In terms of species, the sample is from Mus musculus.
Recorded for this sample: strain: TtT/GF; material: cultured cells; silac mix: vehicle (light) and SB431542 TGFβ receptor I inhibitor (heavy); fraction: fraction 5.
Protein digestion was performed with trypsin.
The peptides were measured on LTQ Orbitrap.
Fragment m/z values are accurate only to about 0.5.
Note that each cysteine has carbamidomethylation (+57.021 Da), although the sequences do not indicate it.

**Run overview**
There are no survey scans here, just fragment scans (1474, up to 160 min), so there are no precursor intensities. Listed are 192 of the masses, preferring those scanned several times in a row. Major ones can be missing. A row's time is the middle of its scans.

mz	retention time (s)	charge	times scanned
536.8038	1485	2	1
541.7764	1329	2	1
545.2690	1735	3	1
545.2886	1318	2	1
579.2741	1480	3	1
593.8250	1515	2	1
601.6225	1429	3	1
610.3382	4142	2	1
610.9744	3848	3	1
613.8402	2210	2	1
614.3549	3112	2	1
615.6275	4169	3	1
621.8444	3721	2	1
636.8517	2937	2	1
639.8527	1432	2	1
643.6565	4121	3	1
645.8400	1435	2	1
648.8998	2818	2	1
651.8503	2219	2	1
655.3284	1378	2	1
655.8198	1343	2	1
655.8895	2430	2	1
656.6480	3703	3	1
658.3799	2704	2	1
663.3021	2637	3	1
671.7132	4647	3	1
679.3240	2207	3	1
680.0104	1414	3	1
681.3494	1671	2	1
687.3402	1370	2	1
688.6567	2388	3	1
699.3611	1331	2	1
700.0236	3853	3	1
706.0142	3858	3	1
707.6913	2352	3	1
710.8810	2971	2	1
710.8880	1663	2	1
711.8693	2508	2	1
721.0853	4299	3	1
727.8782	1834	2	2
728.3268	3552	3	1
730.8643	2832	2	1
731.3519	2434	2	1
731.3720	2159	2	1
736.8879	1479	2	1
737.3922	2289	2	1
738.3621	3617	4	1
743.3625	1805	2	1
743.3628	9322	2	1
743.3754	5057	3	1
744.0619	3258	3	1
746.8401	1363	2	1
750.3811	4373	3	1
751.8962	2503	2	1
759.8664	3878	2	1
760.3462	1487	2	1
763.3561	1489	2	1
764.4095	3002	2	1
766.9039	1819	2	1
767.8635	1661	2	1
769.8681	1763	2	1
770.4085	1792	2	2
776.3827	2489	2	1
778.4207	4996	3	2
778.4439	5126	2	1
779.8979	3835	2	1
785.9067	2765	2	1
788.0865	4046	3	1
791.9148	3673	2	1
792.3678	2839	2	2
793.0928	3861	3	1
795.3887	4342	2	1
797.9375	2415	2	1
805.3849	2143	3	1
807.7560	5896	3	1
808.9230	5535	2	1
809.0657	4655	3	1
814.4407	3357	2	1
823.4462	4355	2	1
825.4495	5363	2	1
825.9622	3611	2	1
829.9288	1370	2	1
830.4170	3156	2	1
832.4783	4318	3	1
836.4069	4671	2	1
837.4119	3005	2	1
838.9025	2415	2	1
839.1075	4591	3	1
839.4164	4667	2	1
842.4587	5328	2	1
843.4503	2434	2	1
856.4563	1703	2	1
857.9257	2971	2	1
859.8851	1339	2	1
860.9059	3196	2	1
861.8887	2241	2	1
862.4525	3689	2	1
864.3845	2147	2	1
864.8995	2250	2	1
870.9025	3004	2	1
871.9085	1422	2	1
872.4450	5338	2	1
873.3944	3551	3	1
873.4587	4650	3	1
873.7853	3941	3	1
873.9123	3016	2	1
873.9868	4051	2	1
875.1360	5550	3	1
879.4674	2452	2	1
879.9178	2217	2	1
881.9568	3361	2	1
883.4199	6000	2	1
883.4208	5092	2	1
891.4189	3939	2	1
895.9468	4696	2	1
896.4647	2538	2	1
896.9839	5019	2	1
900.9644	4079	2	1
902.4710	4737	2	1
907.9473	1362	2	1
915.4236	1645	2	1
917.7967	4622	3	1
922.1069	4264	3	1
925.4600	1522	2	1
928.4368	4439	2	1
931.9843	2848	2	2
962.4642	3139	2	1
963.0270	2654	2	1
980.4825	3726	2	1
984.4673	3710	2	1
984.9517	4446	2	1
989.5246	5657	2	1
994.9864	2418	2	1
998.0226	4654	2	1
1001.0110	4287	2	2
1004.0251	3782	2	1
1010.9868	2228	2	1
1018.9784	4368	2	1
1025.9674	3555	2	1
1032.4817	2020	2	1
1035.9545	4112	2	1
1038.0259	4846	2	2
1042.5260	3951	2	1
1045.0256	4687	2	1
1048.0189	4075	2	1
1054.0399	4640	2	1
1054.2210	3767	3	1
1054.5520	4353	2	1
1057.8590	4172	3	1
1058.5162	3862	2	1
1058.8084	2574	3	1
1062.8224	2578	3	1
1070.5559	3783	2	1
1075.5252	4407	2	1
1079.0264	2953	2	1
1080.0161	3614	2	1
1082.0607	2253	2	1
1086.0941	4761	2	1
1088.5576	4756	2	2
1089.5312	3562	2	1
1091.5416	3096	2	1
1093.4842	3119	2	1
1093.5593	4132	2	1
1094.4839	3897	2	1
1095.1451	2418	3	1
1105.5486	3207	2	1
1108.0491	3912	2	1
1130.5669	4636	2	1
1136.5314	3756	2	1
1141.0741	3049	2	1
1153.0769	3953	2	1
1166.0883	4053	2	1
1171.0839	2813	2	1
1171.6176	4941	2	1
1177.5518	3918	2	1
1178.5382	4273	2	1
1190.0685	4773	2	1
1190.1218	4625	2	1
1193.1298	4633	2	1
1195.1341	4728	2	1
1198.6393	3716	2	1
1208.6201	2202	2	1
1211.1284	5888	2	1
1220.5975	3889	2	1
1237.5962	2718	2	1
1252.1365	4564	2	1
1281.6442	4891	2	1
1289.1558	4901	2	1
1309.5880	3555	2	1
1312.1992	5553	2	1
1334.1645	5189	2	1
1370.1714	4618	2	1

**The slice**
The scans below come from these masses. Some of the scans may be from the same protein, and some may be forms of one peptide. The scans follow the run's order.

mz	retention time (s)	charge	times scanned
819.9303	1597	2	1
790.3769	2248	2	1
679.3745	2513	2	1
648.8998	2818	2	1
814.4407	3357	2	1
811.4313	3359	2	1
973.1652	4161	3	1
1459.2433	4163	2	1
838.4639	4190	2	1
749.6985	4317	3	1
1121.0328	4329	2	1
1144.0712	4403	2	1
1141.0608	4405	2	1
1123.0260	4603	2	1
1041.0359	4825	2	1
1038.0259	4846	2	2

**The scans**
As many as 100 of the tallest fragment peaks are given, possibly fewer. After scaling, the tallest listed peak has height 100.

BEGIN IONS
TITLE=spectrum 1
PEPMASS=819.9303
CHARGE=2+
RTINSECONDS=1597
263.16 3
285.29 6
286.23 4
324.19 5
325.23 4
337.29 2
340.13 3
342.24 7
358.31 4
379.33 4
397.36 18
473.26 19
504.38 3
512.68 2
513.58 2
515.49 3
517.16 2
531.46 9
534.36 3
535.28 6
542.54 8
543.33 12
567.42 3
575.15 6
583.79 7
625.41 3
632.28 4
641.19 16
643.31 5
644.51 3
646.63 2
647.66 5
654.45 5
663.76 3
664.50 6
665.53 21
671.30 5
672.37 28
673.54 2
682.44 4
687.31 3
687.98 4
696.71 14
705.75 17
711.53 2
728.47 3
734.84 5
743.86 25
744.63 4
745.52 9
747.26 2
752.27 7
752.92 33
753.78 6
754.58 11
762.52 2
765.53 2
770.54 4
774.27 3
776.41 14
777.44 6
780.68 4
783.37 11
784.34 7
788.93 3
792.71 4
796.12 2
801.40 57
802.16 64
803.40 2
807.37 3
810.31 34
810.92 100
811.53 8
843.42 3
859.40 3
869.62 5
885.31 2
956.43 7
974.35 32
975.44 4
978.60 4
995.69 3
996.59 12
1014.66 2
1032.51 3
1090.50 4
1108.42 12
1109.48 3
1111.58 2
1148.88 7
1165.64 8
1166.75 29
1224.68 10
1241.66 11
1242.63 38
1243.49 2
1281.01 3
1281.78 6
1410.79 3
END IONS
Marked peaks: 397.36: y3 | 531.46: y4 | 665.53: y5 | 780.68: y6 | 996.59: y8 | 1166.75: y10 | 1281.78: y11 | 1410.79: y12 | 754.58: y13^2+ | 358.31: b3 | 473.26: b4 | 643.31: b6 | 859.40: b8 | 974.35: b9 | 1108.42: b10 | 1242.63: b11 | 743.86: b13^2+ | 379.33: y3-H2O | 762.52: y6-H2O | 978.60: y8-H2O | 745.52: y13-H2O^2+ | 340.13: b3-H2O | 956.43: b9-H2O | 1090.50: b10-H2O | 1224.68: b11-H2O | 810.92: precursor-H2O^2+ | 975.44: b9 isotope | 1109.48: b10 isotope | 1243.49: b11 isotope
Leading candidate: MPEDGLSEDK[Label:13C(6)]K[Label:13C(6)]PFK[Label:13C(6)], 0.99

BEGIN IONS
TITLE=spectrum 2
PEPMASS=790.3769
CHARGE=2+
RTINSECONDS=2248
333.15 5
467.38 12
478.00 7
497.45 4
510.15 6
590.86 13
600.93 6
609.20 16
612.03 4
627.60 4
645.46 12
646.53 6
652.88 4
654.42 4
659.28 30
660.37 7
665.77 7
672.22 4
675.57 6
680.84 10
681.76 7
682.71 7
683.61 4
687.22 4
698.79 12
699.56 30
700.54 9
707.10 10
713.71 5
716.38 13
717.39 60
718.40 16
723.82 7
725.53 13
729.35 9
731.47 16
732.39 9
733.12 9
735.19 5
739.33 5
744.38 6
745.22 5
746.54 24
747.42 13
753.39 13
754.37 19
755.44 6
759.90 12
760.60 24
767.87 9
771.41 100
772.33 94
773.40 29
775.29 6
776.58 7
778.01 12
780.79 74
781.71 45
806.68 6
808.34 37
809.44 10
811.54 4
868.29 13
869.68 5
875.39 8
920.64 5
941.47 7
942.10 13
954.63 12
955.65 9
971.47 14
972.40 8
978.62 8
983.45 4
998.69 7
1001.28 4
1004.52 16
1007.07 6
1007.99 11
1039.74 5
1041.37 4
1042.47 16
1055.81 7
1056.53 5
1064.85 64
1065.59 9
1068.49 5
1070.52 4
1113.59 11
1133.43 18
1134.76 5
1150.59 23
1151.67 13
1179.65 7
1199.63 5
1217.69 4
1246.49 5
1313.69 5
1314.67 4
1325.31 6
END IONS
Marked peaks: 808.34: y7 | 971.47: y8 | 1042.47: y9 | 1179.65: y10 | 609.20: b5 | 1113.59: b9 | 1313.69: b11 | 754.37: b6-H2O | 744.38: a6 | 755.44: b6-H2O isotope | 809.44: y7 isotope | 972.40: y8 isotope | 1314.67: b11 isotope
Leading candidate: LTWHAYPEDAENK[Label:13C(6)], 0.99

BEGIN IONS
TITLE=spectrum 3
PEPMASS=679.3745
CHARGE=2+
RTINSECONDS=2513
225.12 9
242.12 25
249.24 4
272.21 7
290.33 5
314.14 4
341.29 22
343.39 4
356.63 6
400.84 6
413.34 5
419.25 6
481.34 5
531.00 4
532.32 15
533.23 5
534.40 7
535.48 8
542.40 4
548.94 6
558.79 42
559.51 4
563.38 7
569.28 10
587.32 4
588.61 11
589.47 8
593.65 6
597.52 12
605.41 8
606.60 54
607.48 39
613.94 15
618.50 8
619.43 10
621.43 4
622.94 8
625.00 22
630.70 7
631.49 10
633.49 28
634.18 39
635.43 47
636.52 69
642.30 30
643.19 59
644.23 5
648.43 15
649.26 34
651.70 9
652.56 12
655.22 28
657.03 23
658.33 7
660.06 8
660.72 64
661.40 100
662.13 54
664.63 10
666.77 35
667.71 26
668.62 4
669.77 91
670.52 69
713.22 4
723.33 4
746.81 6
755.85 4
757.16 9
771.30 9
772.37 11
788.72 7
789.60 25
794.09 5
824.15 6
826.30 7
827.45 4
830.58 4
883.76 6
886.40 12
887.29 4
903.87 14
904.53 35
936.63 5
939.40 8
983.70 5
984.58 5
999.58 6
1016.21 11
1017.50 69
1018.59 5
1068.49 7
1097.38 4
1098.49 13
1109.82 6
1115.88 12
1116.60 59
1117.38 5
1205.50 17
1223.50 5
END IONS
Marked peaks: 290.33: y2 | 419.25: y3 | 532.32: y4 | 661.40: y5 | 789.60: y6 | 904.53: y7 | 1017.50: y8 | 1116.60: y9 | 558.79: y9^2+ | 622.94: y10^2+ | 242.12: b2 | 341.29: b3 | 569.28: b5 | 939.40: b8 | 1068.49: b9 | 1205.50: b10 | 272.21: y2-H2O | 772.37: y6-NH3 | 886.40: y7-H2O | 999.58: y8-H2O | 225.12: b2-NH3 | 670.52: precursor-H2O^2+ | 533.23: y4 isotope | 887.29: y7-H2O isotope | 1018.59: y8 isotope
Leading candidate: LQVLDQELEHK[Label:13C(6)], 0.99

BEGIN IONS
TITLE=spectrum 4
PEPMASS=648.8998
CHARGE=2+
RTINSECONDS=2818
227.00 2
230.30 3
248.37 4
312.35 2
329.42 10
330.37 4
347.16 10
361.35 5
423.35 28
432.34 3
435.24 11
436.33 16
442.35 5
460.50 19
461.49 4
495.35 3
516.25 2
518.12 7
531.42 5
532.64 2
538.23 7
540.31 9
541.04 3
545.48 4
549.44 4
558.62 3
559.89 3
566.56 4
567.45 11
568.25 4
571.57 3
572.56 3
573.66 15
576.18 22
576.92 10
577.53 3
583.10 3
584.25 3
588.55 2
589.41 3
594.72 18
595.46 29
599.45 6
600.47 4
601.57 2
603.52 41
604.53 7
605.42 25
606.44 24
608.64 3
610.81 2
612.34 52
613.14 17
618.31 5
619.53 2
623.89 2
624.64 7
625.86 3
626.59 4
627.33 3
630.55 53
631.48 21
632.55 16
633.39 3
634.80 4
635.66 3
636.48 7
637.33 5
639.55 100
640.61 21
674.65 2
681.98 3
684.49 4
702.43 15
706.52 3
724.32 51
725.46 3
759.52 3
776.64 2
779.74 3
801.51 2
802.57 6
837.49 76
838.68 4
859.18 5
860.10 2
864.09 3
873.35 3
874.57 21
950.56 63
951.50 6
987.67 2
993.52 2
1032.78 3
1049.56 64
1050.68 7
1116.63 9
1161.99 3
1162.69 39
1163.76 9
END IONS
Marked peaks: 423.35: y3 | 538.23: y4 | 595.46: y5 | 724.32: y6 | 837.49: y7 | 950.56: y8 | 1049.56: y9 | 1162.69: y10 | 248.37: b2 | 347.16: b3 | 460.50: b4 | 573.66: b5 | 702.43: b6 | 759.52: b7 | 874.57: b8 | 987.67: b9 | 1116.63: b10 | 230.30: b2-H2O | 329.42: b3-H2O | 442.35: b4-H2O | 684.49: b6-H2O | 432.34: a4 | 639.55: precursor-H2O^2+ | 461.49: b4 isotope | 725.46: y6 isotope | 838.68: y7 isotope | 951.50: y8 isotope | 1050.68: y9 isotope | 1163.76: y10 isotope
Leading candidate: K[Label:13C(6)]LVIIEGDLER[Label:13C(6)], 0.99

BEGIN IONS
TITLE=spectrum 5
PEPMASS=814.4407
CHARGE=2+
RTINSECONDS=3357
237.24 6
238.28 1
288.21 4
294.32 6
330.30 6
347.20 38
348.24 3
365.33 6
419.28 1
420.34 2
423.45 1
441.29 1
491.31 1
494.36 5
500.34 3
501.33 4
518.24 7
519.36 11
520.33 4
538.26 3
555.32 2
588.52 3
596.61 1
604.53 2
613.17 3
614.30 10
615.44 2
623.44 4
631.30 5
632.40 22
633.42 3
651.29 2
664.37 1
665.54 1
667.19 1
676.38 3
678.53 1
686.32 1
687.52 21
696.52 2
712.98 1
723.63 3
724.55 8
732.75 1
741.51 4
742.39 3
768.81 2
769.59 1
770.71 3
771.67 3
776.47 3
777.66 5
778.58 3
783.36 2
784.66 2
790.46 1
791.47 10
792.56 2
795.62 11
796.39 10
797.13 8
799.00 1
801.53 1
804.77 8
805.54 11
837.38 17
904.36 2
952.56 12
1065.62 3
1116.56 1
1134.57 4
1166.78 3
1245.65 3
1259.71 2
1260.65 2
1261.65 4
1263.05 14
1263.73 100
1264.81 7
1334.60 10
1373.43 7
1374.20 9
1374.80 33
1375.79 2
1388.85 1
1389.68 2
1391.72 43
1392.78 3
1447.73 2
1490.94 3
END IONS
Marked peaks: 294.32: y2 | 494.36: y4 | 623.44: y5 | 724.55: y6 | 837.38: y7 | 952.56: y8 | 1065.62: y9 | 1166.78: y10 | 1263.73: y11 | 632.40: y11^2+ | 1391.72: y12 | 696.52: y12^2+ | 1490.94: y13 | 237.24: b2 | 365.33: b3 | 676.38: b6 | 791.47: b7 | 1134.57: b10 | 1334.60: b12 | 1245.65: y11-H2O | 1374.80: y12-NH3 | 687.52: y12-H2O^2+ | 347.20: b3-H2O | 805.54: precursor-H2O^2+ | 792.56: b7 isotope | 1264.81: y11 isotope | 1375.79: y12-NH3 isotope | 1392.78: y12 isotope
Leading candidate: HVQPTLDLTEAELR[Label:13C(6)], 0.99

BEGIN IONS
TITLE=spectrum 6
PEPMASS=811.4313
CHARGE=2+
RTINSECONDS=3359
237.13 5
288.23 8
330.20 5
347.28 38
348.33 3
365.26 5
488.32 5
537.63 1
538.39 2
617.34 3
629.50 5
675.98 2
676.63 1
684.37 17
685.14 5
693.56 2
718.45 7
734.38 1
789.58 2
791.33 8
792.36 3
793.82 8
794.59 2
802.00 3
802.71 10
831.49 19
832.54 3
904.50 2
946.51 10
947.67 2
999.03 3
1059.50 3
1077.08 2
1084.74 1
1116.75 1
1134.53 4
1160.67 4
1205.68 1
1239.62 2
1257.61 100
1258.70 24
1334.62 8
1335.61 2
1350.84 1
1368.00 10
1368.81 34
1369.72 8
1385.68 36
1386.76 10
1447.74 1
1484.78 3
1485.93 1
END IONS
Relative to scan 5, the neutral mass is about 6.02 Da lighter. Shared peaks include that scan's b2, b3, b7, b10 and b12. Moved by the same mass: that scan's y2 to 288.23, y4 to 488.32, y5 to 617.34, y6 to 718.45, y7 to 831.49.
Marked peaks: 288.23: y2 | 488.32: y4 | 617.34: y5 | 718.45: y6 | 831.49: y7 | 946.51: y8 | 1059.50: y9 | 1160.67: y10 | 1257.61: y11 | 629.50: y11^2+ | 1385.68: y12 | 1484.78: y13 | 237.13: b2 | 365.26: b3 | 791.33: b7 | 904.50: b8 | 1134.53: b10 | 1205.68: b11 | 1334.62: b12 | 1447.74: b13 | 1239.62: y11-H2O | 1368.81: y12-NH3 | 684.37: y12-H2O^2+ | 347.28: b3-H2O | 802.71: precursor-H2O^2+ | 792.36: b7 isotope | 832.54: y7 isotope | 947.67: y8 isotope | 1258.70: y11 isotope | 1335.61: b12 isotope | 1369.72: y12-NH3 isotope | 1386.76: y12 isotope | 1485.93: y13 isotope
Leading candidate: HVQPTLDLTEAELR, 0.99

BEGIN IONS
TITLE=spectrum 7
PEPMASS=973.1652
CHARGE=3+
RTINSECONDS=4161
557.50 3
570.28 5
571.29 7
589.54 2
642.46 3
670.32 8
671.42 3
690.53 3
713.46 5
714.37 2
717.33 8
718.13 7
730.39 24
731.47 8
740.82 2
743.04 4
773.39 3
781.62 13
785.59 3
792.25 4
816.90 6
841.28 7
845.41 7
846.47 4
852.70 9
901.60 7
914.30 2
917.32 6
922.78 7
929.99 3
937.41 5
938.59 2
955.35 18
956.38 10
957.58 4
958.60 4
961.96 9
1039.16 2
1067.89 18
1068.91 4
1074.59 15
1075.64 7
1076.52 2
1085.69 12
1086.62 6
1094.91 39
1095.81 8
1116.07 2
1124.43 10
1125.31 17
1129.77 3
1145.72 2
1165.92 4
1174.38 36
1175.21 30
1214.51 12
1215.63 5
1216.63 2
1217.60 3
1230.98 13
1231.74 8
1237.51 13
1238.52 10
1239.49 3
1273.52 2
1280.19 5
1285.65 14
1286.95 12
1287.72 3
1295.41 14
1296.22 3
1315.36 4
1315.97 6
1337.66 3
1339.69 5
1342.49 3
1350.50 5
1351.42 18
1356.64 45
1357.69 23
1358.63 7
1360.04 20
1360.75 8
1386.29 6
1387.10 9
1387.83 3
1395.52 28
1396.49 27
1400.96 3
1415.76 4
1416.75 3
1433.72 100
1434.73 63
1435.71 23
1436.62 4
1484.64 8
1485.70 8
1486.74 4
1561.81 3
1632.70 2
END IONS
Marked peaks: 570.28: y6 | 730.39: y7 | 845.41: y8 | 1074.59: y10 | 1237.51: y11 | 1433.72: y13 | 717.33: y13^2+ | 1561.81: y14 | 781.62: y14^2+ | 1632.70: y15 | 816.90: y15^2+ | 852.70: y16^2+ | 1039.16: y19^2+ | 1067.89: y20^2+ | 1124.43: y21^2+ | 1174.38: y22^2+ | 1230.98: y23^2+ | 1295.41: y24^2+ | 1360.04: y25^2+ | 1395.52: y26^2+ | 571.29: b5 | 670.32: b6 | 1214.51: b11 | 1285.65: b12 | 1356.64: b13 | 1484.64: b14 | 743.04: b14^2+ | 1094.91: b20^2+ | 955.35: b9-NH3 or y9-H2O | 1085.69: b10 or b20-H2O^2+ | 671.42: b6 isotope | 731.47: y7 isotope | 846.47: y8 isotope | 1075.64: y10 isotope | 1215.63: b11 isotope | 1238.52: y11 isotope | 1357.69: b13 isotope | 1434.73: y13 isotope | 1485.70: b14 isotope
Leading candidate: KAEEIVNGMIEAAKPVYTQDCPLAAAK, 0.99

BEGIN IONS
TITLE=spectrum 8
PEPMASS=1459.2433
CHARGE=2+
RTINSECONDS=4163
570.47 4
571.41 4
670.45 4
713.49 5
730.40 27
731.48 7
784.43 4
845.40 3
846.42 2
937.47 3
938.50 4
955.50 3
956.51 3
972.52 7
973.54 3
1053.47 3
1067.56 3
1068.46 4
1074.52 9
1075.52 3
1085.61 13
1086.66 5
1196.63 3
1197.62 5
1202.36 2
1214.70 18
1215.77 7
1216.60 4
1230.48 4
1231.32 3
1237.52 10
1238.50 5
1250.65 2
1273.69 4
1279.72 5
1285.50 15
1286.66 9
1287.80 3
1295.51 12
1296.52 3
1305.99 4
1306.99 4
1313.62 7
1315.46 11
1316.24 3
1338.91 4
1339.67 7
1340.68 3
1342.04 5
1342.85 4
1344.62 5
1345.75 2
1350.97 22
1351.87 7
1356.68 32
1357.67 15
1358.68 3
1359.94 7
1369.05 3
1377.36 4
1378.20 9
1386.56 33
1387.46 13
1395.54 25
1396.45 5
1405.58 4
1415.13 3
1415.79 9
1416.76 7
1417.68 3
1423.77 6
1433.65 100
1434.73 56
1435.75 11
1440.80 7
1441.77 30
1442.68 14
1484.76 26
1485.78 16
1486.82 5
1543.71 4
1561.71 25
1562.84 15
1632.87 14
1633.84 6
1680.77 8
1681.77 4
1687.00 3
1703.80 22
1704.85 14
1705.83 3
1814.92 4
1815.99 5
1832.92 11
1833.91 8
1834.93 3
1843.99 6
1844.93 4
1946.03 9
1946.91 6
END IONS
Same neutral mass as scan 7, in a different charge state and at about the same time. The peaks in common include that scan's y8, y10, y11, y13, y14, y15, y24^2+ and y26^2+.
Marked peaks: 570.47: y6 | 730.40: y7 | 845.40: y8 | 1074.52: y10 | 1237.52: y11 | 1433.65: y13 | 1561.71: y14 | 1632.87: y15 | 1703.80: y16 | 1832.92: y17 | 1946.03: y18 | 1295.51: y24^2+ | 1395.54: y26^2+ | 670.45: b6 | 784.43: b7 | 972.52: b9 | 1085.61: b10 | 1214.70: b11 | 1285.50: b12 | 1356.68: b13 | 1484.76: b14 | 1843.99: b17 | 1415.79: y13-H2O | 1543.71: y14-H2O | 1814.92: y17-H2O | 1068.46: b10-NH3 | 1196.63: b11-H2O | 1197.62: b11-NH3 | 1339.67: b13-NH3 | 1386.56: b26^2+ or y26-H2O^2+ | 731.48: y7 isotope | 1075.52: y10 isotope | 1086.66: b10 isotope | 1215.77: b11 isotope | 1238.50: y11 isotope | 1286.66: b12 isotope | 1340.68: b13-NH3 isotope | 1357.67: b13 isotope | 1434.73: y13 isotope | 1485.78: b14 isotope | 1562.84: y14 isotope | 1633.84: y15 isotope | 1704.85: y16 isotope | 1833.91: y17 isotope | 1844.93: b17 isotope | 1946.91: y18 isotope
Leading candidate: KAEEIVNGMIEAAKPVYTQDCPLAAAK, 0.99

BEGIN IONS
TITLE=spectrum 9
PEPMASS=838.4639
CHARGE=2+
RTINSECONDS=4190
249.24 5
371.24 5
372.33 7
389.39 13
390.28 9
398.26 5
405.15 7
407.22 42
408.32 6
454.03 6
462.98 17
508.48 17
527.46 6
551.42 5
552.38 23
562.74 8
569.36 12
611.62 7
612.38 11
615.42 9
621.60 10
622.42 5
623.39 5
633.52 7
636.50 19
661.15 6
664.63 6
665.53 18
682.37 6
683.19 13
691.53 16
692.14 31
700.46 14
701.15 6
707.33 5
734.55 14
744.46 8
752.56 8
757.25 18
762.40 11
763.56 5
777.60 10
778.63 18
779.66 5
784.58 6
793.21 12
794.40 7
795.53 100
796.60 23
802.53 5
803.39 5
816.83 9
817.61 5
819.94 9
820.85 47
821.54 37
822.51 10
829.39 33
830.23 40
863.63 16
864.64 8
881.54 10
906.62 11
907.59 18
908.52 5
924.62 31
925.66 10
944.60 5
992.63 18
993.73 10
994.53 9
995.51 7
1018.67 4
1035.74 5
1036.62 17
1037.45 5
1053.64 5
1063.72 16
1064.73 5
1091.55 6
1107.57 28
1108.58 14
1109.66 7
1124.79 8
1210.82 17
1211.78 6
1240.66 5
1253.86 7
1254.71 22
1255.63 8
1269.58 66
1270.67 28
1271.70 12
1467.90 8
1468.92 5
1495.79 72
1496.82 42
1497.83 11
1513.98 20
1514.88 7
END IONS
Marked peaks: 407.22: y3 | 569.36: y4 | 682.37: y5 | 795.53: y6 | 398.26: y6^2+ | 924.62: y7 | 462.98: y7^2+ | 1053.64: y8 | 527.46: y8^2+ | 1124.79: y9 | 562.74: y9^2+ | 1271.70: y10 | 636.50: y10^2+ | 700.46: y11^2+ | 405.15: b3 | 552.38: b4 | 623.39: b5 | 881.54: b7 | 994.53: b8 | 1107.57: b9 | 1269.58: b10 | 1495.79: b12 | 551.42: y4-H2O | 907.59: y7-NH3 | 1035.74: y8-H2O | 1036.62: y8-NH3 | 1254.71: y10-NH3 | 691.53: y11-H2O^2+ | 249.24: a2 | 829.39: precursor-H2O^2+ | 408.32: y3 isotope | 796.60: y6 isotope | 908.52: y7-NH3 isotope | 925.66: y7 isotope | 995.51: b8 isotope | 1037.45: y8-NH3 isotope | 1108.58: b9 isotope | 1255.63: y10-NH3 isotope | 1270.67: b10 isotope | 1496.82: b12 isotope
Leading candidate: YLQFAEELIR[Label:13C(6)]PER[Label:13C(6)], 0.99

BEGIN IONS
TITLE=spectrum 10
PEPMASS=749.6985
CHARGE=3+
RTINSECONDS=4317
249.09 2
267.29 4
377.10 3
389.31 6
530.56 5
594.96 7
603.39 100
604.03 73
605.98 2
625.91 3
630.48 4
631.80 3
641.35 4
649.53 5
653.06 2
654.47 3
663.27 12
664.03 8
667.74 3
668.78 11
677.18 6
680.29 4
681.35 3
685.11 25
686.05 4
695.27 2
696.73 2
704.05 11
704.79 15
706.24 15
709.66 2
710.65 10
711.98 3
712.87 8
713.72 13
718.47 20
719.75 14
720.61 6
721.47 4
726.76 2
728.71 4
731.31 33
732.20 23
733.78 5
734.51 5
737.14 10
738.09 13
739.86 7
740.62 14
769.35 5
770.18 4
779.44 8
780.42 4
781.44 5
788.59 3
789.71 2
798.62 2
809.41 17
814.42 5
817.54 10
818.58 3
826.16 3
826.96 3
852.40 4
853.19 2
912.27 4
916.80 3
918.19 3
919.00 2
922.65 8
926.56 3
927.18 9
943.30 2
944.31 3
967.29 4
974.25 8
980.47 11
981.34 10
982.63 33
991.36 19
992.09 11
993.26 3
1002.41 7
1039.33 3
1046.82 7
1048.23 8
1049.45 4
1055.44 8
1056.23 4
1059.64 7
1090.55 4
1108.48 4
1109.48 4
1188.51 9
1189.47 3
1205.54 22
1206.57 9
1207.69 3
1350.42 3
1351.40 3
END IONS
Marked peaks: 809.41: y7 | 922.65: y8 | 668.78: y11^2+ | 798.62: y13^2+ | 704.05: y18^3+ | 781.44: b7 | 912.27: b8 | 663.27: b11^2+ | 719.75: b12^2+ | 769.35: b13^2+ | 1048.23: b18^2+ | 817.54: b14-H2O^2+ | 927.18: y16^2+ or b16^2+ | 991.36: b17^2+ or y17^2+ | 1188.51: b10 or y10
Leading candidate: HEQGSIEMFEHLVNSNELK[Label:13C(6)], 0.99

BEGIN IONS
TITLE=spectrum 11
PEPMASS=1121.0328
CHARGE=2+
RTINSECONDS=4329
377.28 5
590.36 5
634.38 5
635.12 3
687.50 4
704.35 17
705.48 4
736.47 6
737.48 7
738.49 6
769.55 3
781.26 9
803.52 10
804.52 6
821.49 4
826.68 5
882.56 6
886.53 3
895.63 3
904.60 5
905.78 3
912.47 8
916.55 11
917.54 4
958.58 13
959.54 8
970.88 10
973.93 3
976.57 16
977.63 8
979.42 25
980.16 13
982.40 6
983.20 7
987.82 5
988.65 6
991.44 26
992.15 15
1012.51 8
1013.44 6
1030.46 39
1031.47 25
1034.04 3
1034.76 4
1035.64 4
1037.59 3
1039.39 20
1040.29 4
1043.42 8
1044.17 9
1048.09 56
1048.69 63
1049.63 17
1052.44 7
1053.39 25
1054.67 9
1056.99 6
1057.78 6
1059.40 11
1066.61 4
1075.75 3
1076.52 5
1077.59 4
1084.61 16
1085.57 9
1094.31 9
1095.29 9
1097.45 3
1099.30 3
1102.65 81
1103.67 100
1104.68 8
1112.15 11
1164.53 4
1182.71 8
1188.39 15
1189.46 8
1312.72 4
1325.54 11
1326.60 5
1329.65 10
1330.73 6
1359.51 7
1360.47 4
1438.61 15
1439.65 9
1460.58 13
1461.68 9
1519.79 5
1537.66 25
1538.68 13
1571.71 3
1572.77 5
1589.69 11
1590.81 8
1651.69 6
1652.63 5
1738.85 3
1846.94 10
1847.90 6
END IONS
Compared with scan 10, this peptide measures about 6.02 Da lighter. Recurring here: scan 10's b7, b8 and b18^2+. Shifted by that mass: that scan's y7 to 803.52, y8 to 916.55.
Marked peaks: 590.36: y5 | 704.35: y6 | 803.52: y7 | 916.55: y8 | 1053.39: y9 | 1329.65: y11 | 1460.58: y12 | 1589.69: y13 | 1846.94: y16 | 1052.44: y18^2+ | 781.26: b7 | 912.47: b8 | 1059.40: b9 | 1188.39: b10 | 1325.54: b11 | 1438.61: b12 | 1537.66: b13 | 1651.69: b14 | 1738.85: b15 | 991.44: b17^2+ | 1048.09: b18^2+ | 1164.53: y10-H2O | 1571.71: y13-H2O | 1572.77: y13-NH3 | 634.38: b6-H2O | 1519.79: b13-H2O | 1112.15: precursor-H2O^2+ | 705.48: y6 isotope | 804.52: y7 isotope | 917.54: y8 isotope | 1189.46: b10 isotope | 1326.60: b11 isotope | 1330.73: y11 isotope | 1439.65: b12 isotope | 1461.68: y12 isotope | 1538.68: b13 isotope | 1590.81: y13 isotope | 1652.63: b14 isotope | 1847.90: y16 isotope
Leading candidate: HEQGSIEMFEHLVNSNELK, 0.99

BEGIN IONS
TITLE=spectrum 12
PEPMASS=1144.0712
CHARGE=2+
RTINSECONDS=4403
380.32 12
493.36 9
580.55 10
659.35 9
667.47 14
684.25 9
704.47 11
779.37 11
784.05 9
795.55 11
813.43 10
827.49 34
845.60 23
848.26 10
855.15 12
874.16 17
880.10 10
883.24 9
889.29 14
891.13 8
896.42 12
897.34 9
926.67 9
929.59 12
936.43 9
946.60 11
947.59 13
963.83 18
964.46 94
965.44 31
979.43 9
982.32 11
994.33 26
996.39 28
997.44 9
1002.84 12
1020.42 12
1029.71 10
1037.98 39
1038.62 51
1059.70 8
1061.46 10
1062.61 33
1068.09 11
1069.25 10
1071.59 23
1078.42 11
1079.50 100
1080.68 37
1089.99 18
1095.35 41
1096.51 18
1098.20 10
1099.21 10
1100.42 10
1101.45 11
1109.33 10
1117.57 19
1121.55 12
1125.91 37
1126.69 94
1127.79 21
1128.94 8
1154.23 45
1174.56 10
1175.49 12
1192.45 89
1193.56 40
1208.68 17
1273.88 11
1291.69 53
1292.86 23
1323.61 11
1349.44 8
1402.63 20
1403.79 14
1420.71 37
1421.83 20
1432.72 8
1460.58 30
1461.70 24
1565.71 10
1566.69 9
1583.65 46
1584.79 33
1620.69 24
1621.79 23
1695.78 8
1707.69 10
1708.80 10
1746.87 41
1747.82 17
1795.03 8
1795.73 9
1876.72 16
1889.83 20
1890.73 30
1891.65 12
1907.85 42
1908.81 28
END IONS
Marked peaks: 380.32: y3 | 493.36: y4 | 580.55: y5 | 667.47: y6 | 827.49: y7 | 964.46: y8 | 1079.50: y9 | 1192.45: y10 | 1291.69: y11 | 1420.71: y12 | 1583.65: y13 | 1746.87: y14 | 874.16: y14^2+ | 1037.98: y17^2+ | 704.47: b6 | 996.39: b8 | 1095.35: b9 | 1208.68: b10 | 1323.61: b11 | 1460.58: b12 | 1620.69: b13 | 1707.69: b14 | 1907.85: b16 | 1061.46: y9-H2O | 1174.56: y10-H2O | 1402.63: y12-H2O | 1565.71: y13-H2O | 979.43: b8-NH3 | 1889.83: b16-H2O | 1890.73: b16-NH3 | 1078.42: b9-NH3 or y18-H2O^2+ | 965.44: y8 isotope | 997.44: b8 isotope | 1080.68: y9 isotope | 1096.51: b9 isotope | 1193.56: y10 isotope | 1292.86: y11 isotope | 1403.79: y12-H2O isotope | 1421.83: y12 isotope | 1461.70: b12 isotope | 1566.69: y13-H2O isotope | 1584.79: y13 isotope | 1621.79: b13 isotope | 1708.80: b14 isotope | 1747.82: y14 isotope | 1891.65: b16-NH3 isotope | 1908.81: b16 isotope
Leading candidate: LVAQEYYEVLDHCSSILNK[Label:13C(6)], 0.99

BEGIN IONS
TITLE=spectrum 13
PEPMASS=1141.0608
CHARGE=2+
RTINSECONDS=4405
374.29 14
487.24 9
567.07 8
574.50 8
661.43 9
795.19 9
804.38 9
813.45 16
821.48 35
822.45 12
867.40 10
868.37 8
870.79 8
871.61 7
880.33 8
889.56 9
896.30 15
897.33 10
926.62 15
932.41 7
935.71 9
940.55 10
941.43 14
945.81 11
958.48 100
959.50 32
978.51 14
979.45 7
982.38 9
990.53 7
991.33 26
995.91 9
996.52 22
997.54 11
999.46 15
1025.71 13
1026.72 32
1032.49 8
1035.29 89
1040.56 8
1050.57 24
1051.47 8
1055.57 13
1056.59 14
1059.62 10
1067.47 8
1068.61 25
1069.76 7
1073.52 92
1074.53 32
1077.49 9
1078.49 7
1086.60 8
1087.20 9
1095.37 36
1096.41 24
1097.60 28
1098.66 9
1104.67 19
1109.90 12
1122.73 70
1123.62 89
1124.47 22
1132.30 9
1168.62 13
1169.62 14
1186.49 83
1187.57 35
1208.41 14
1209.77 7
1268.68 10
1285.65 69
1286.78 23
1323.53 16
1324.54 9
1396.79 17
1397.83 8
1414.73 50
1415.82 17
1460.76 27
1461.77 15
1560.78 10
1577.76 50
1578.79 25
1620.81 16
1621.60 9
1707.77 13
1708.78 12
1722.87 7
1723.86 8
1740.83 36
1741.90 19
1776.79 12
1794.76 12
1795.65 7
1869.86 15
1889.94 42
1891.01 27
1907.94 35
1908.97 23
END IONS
Relative to scan 12, the neutral mass is about 6.02 Da lighter. Shared peaks include that scan's b8, b11, b12, b13, b14 and b16. Moved by the same mass: scan 12's y3 to 374.29, y4 to 487.24, y5 to 574.50, y6 to 661.43, y7 to 821.48.
Marked peaks: 374.29: y3 | 487.24: y4 | 574.50: y5 | 661.43: y6 | 821.48: y7 | 958.48: y8 | 1073.52: y9 | 1186.49: y10 | 1285.65: y11 | 1414.73: y12 | 1577.76: y13 | 1740.83: y14 | 1869.86: y15 | 935.71: y15^2+ | 999.46: y16^2+ | 1035.29: y17^2+ | 867.40: b7 | 996.52: b8 | 1323.53: b11 | 1460.76: b12 | 1620.81: b13 | 1707.77: b14 | 1794.76: b15 | 1907.94: b16 | 804.38: y7-NH3 | 941.43: y8-NH3 | 1168.62: y10-H2O | 1268.68: y11-NH3 | 1560.78: y13-NH3 | 1722.87: y14-H2O | 990.53: y16-H2O^2+ | 978.51: b8-H2O | 1077.49: b9-H2O | 1776.79: b15-H2O | 1889.94: b16-H2O | 1132.30: precursor-H2O^2+ | 822.45: y7 isotope | 959.50: y8 isotope | 997.54: b8 isotope | 1074.53: y9 isotope | 1187.57: y10 isotope | 1286.78: y11 isotope | 1324.54: b11 isotope | 1415.82: y12 isotope | 1461.77: b12 isotope | 1578.79: y13 isotope | 1708.78: b14 isotope | 1741.90: y14 isotope | 1795.65: b15 isotope | 1891.01: b16-H2O isotope | 1908.97: b16 isotope
Leading candidate: LVAQEYYEVLDHCSSILNK, 0.99

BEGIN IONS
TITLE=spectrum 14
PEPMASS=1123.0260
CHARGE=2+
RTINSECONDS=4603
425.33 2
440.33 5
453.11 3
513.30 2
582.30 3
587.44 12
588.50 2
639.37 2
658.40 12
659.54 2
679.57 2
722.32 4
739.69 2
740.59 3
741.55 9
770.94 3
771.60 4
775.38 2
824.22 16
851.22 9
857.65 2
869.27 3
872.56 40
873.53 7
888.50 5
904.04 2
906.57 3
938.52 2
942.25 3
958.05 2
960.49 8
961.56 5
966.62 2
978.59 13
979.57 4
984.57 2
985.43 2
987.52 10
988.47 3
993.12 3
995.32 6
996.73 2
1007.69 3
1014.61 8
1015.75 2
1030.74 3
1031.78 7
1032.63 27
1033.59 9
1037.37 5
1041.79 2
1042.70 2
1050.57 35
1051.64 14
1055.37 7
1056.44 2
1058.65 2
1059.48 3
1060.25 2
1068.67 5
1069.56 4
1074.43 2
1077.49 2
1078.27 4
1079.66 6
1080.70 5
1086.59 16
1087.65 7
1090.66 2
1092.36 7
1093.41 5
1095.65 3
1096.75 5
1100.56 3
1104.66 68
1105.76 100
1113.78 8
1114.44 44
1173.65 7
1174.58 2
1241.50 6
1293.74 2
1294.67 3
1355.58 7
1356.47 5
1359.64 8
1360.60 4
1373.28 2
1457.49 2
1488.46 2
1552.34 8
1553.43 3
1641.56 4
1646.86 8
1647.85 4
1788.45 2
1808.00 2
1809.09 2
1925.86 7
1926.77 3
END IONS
Marked peaks: 440.33: y3 | 587.44: y4 | 658.40: y5 | 771.60: y6 | 872.56: y7 | 987.52: y8 | 1173.65: y9 | 1359.64: y10 | 1646.86: y13 | 824.22: y13^2+ | 888.50: y14^2+ | 966.62: y16^2+ | 1030.74: y18^2+ | 582.30: b7-NH3 | 639.37: b8-NH3 | 1241.50: b12-NH3 | 1355.58: b13-H2O | 1925.86: b18-NH3 | 1114.44: precursor-H2O^2+ | 588.50: y4 isotope | 659.54: y5 isotope | 873.53: y7 isotope | 988.47: y8 isotope | 1174.58: y9 isotope | 1356.47: b13-H2O isotope | 1360.60: y10 isotope | 1647.85: y13 isotope | 1926.77: b18-NH3 isotope
Leading candidate: QGAGGVEGTEWWDTLAFHQR, 0.99

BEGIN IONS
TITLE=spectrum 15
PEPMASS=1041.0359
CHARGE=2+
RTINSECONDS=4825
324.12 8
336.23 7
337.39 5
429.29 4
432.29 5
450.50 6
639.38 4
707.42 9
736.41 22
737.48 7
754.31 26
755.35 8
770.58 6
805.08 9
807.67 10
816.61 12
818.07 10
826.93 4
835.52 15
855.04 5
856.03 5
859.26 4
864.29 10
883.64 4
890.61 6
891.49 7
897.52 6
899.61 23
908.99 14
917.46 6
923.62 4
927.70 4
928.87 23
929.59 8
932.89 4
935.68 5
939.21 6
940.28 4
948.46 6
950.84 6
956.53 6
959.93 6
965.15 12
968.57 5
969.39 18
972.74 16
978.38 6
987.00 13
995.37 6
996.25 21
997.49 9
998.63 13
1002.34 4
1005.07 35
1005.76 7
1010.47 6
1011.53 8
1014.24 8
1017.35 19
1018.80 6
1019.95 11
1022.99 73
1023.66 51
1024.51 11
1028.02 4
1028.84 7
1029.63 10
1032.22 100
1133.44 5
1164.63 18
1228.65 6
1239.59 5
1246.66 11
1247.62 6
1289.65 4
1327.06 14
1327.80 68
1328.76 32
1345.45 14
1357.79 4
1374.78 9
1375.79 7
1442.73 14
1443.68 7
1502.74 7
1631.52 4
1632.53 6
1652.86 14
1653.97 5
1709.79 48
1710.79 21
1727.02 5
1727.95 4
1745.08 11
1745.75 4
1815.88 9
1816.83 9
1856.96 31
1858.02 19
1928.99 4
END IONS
Marked peaks: 707.42: y6 | 835.52: y7 | 948.46: y8 | 1164.63: y10 | 1327.80: y11 | 1442.73: y12 | 1652.86: y14 | 826.93: y14^2+ | 1709.79: y15 | 1856.96: y16 | 928.87: y16^2+ | 972.74: y17^2+ | 429.29: b4 | 639.38: b6 | 754.31: b7 | 917.46: b8 | 1133.44: b10 | 1246.66: b11 | 1502.74: b13 | 816.61: b14^2+ | 1815.88: b16 | 1928.99: b17 | 965.15: b17^2+ | 432.29: y4-H2O | 818.07: y14-H2O^2+ | 736.41: b7-H2O | 1228.65: b11-H2O | 1032.22: precursor-H2O^2+ | 737.48: b7-H2O isotope | 755.35: b7 isotope | 1247.62: b11 isotope | 1328.76: y11 isotope | 1443.68: y12 isotope | 1653.97: y14 isotope | 1710.79: y15 isotope | 1816.83: b16 isotope | 1858.02: y16 isotope
Leading candidate: HSFGPLDYESLQQELALK[Label:13C(6)], 0.99

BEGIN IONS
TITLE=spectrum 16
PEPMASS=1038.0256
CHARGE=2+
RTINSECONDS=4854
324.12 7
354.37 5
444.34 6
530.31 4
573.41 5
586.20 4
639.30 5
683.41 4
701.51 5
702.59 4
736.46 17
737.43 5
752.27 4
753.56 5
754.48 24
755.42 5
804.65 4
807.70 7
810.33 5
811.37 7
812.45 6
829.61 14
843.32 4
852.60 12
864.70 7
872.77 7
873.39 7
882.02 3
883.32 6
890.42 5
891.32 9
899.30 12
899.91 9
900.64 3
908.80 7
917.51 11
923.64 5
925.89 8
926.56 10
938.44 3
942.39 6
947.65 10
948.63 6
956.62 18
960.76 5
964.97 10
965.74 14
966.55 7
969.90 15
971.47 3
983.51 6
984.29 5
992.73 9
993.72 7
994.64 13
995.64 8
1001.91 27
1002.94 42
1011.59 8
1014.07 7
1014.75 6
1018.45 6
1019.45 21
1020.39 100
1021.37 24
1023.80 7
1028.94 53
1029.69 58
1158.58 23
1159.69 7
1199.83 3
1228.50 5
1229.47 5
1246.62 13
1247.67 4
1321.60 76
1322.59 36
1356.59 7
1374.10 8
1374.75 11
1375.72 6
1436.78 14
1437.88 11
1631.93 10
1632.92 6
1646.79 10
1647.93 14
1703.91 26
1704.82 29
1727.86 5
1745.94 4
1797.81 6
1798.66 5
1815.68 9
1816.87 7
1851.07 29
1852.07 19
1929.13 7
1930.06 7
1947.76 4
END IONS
Against scan 15, the neutral mass is about 6.02 Da lighter. Shared peaks include that scan's b6, b7, b8, b11, b16, b17 and b17^2+. Moved by the same mass: that scan's y6 to 701.51, y7 to 829.61, y10 to 1158.58, y11 to 1321.60, y12 to 1436.78.
Marked peaks: 444.34: y4 | 573.41: y5 | 701.51: y6 | 829.61: y7 | 1029.69: y9 | 1158.58: y10 | 1321.60: y11 | 1436.78: y12 | 1646.79: y14 | 1703.91: y15 | 852.60: y15^2+ | 1851.07: y16 | 969.90: y17^2+ | 639.30: b6 | 754.48: b7 | 917.51: b8 | 1246.62: b11 | 1374.75: b12 | 1631.93: b14 | 1815.68: b16 | 1929.13: b17 | 964.97: b17^2+ | 683.41: y6-H2O | 1011.59: y9-H2O | 354.37: b3-H2O | 736.46: b7-H2O | 899.30: b8-H2O | 1228.50: b11-H2O | 1356.59: b12-H2O | 1727.86: b15-NH3 | 1797.81: b16-H2O | 1028.94: precursor-H2O^2+ | 737.43: b7-H2O isotope | 755.42: b7 isotope | 1159.69: y10 isotope | 1229.47: b11-H2O isotope | 1247.67: b11 isotope | 1322.59: y11 isotope | 1375.72: b12 isotope | 1437.88: y12 isotope | 1632.92: b14 isotope | 1704.82: y15 isotope | 1798.66: b16-H2O isotope | 1816.87: b16 isotope | 1852.07: y16 isotope | 1930.06: b17 isotope
Leading candidate: HSFGPLDYESLQQELALK, 0.99

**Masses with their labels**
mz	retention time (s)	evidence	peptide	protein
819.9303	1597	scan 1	MPEDGLSEDK[Label:13C(6)]K[Label:13C(6)]PFK[Label:13C(6)]	Cald1
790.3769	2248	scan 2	LTWHAYPEDAENK[Label:13C(6)]	Cbx5
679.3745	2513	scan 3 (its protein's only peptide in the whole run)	LQVLDQELEHK[Label:13C(6)]	Tp53bp1 (rests on one peptide)
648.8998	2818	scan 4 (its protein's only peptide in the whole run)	K[Label:13C(6)]LVIIEGDLER[Label:13C(6)]	Tpm3 (rests on one peptide)
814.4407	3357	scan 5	HVQPTLDLTEAELR[Label:13C(6)]	Cspg4
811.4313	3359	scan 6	HVQPTLDLTEAELR	Cspg4
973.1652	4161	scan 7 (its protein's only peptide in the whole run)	KAEEIVNGMIEAAKPVYTQDCPLAAAK	Aars1 (rests on one peptide)
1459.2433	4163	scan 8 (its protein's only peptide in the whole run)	KAEEIVNGMIEAAKPVYTQDCPLAAAK	Aars1 (rests on one peptide)
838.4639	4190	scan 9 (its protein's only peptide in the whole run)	YLQFAEELIR[Label:13C(6)]PER[Label:13C(6)]	Mcm6 (rests on one peptide)
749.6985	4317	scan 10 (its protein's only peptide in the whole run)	HEQGSIEMFEHLVNSNELK[Label:13C(6)]	Samhd1 (rests on one peptide)
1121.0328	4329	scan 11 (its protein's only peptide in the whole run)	HEQGSIEMFEHLVNSNELK	Samhd1 (rests on one peptide)
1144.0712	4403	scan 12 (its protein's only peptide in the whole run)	LVAQEYYEVLDHCSSILNK[Label:13C(6)]	Aip (rests on one peptide)
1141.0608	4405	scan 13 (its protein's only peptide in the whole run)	LVAQEYYEVLDHCSSILNK	Aip (rests on one peptide)
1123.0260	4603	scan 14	QGAGGVEGTEWWDTLAFHQR	Cspg4
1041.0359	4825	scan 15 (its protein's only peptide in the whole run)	HSFGPLDYESLQQELALK[Label:13C(6)]	Gls (rests on one peptide)
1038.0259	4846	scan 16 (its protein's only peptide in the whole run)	HSFGPLDYESLQQELALK	Gls (rests on one peptide)

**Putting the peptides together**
- Scans 5, 6 and 14: 2 peptides of Chondroitin sulfate proteoglycan 4 (Cspg4, Q8VHY0). These scans cover residues 452-465 and 716-735 of its 2327 residues.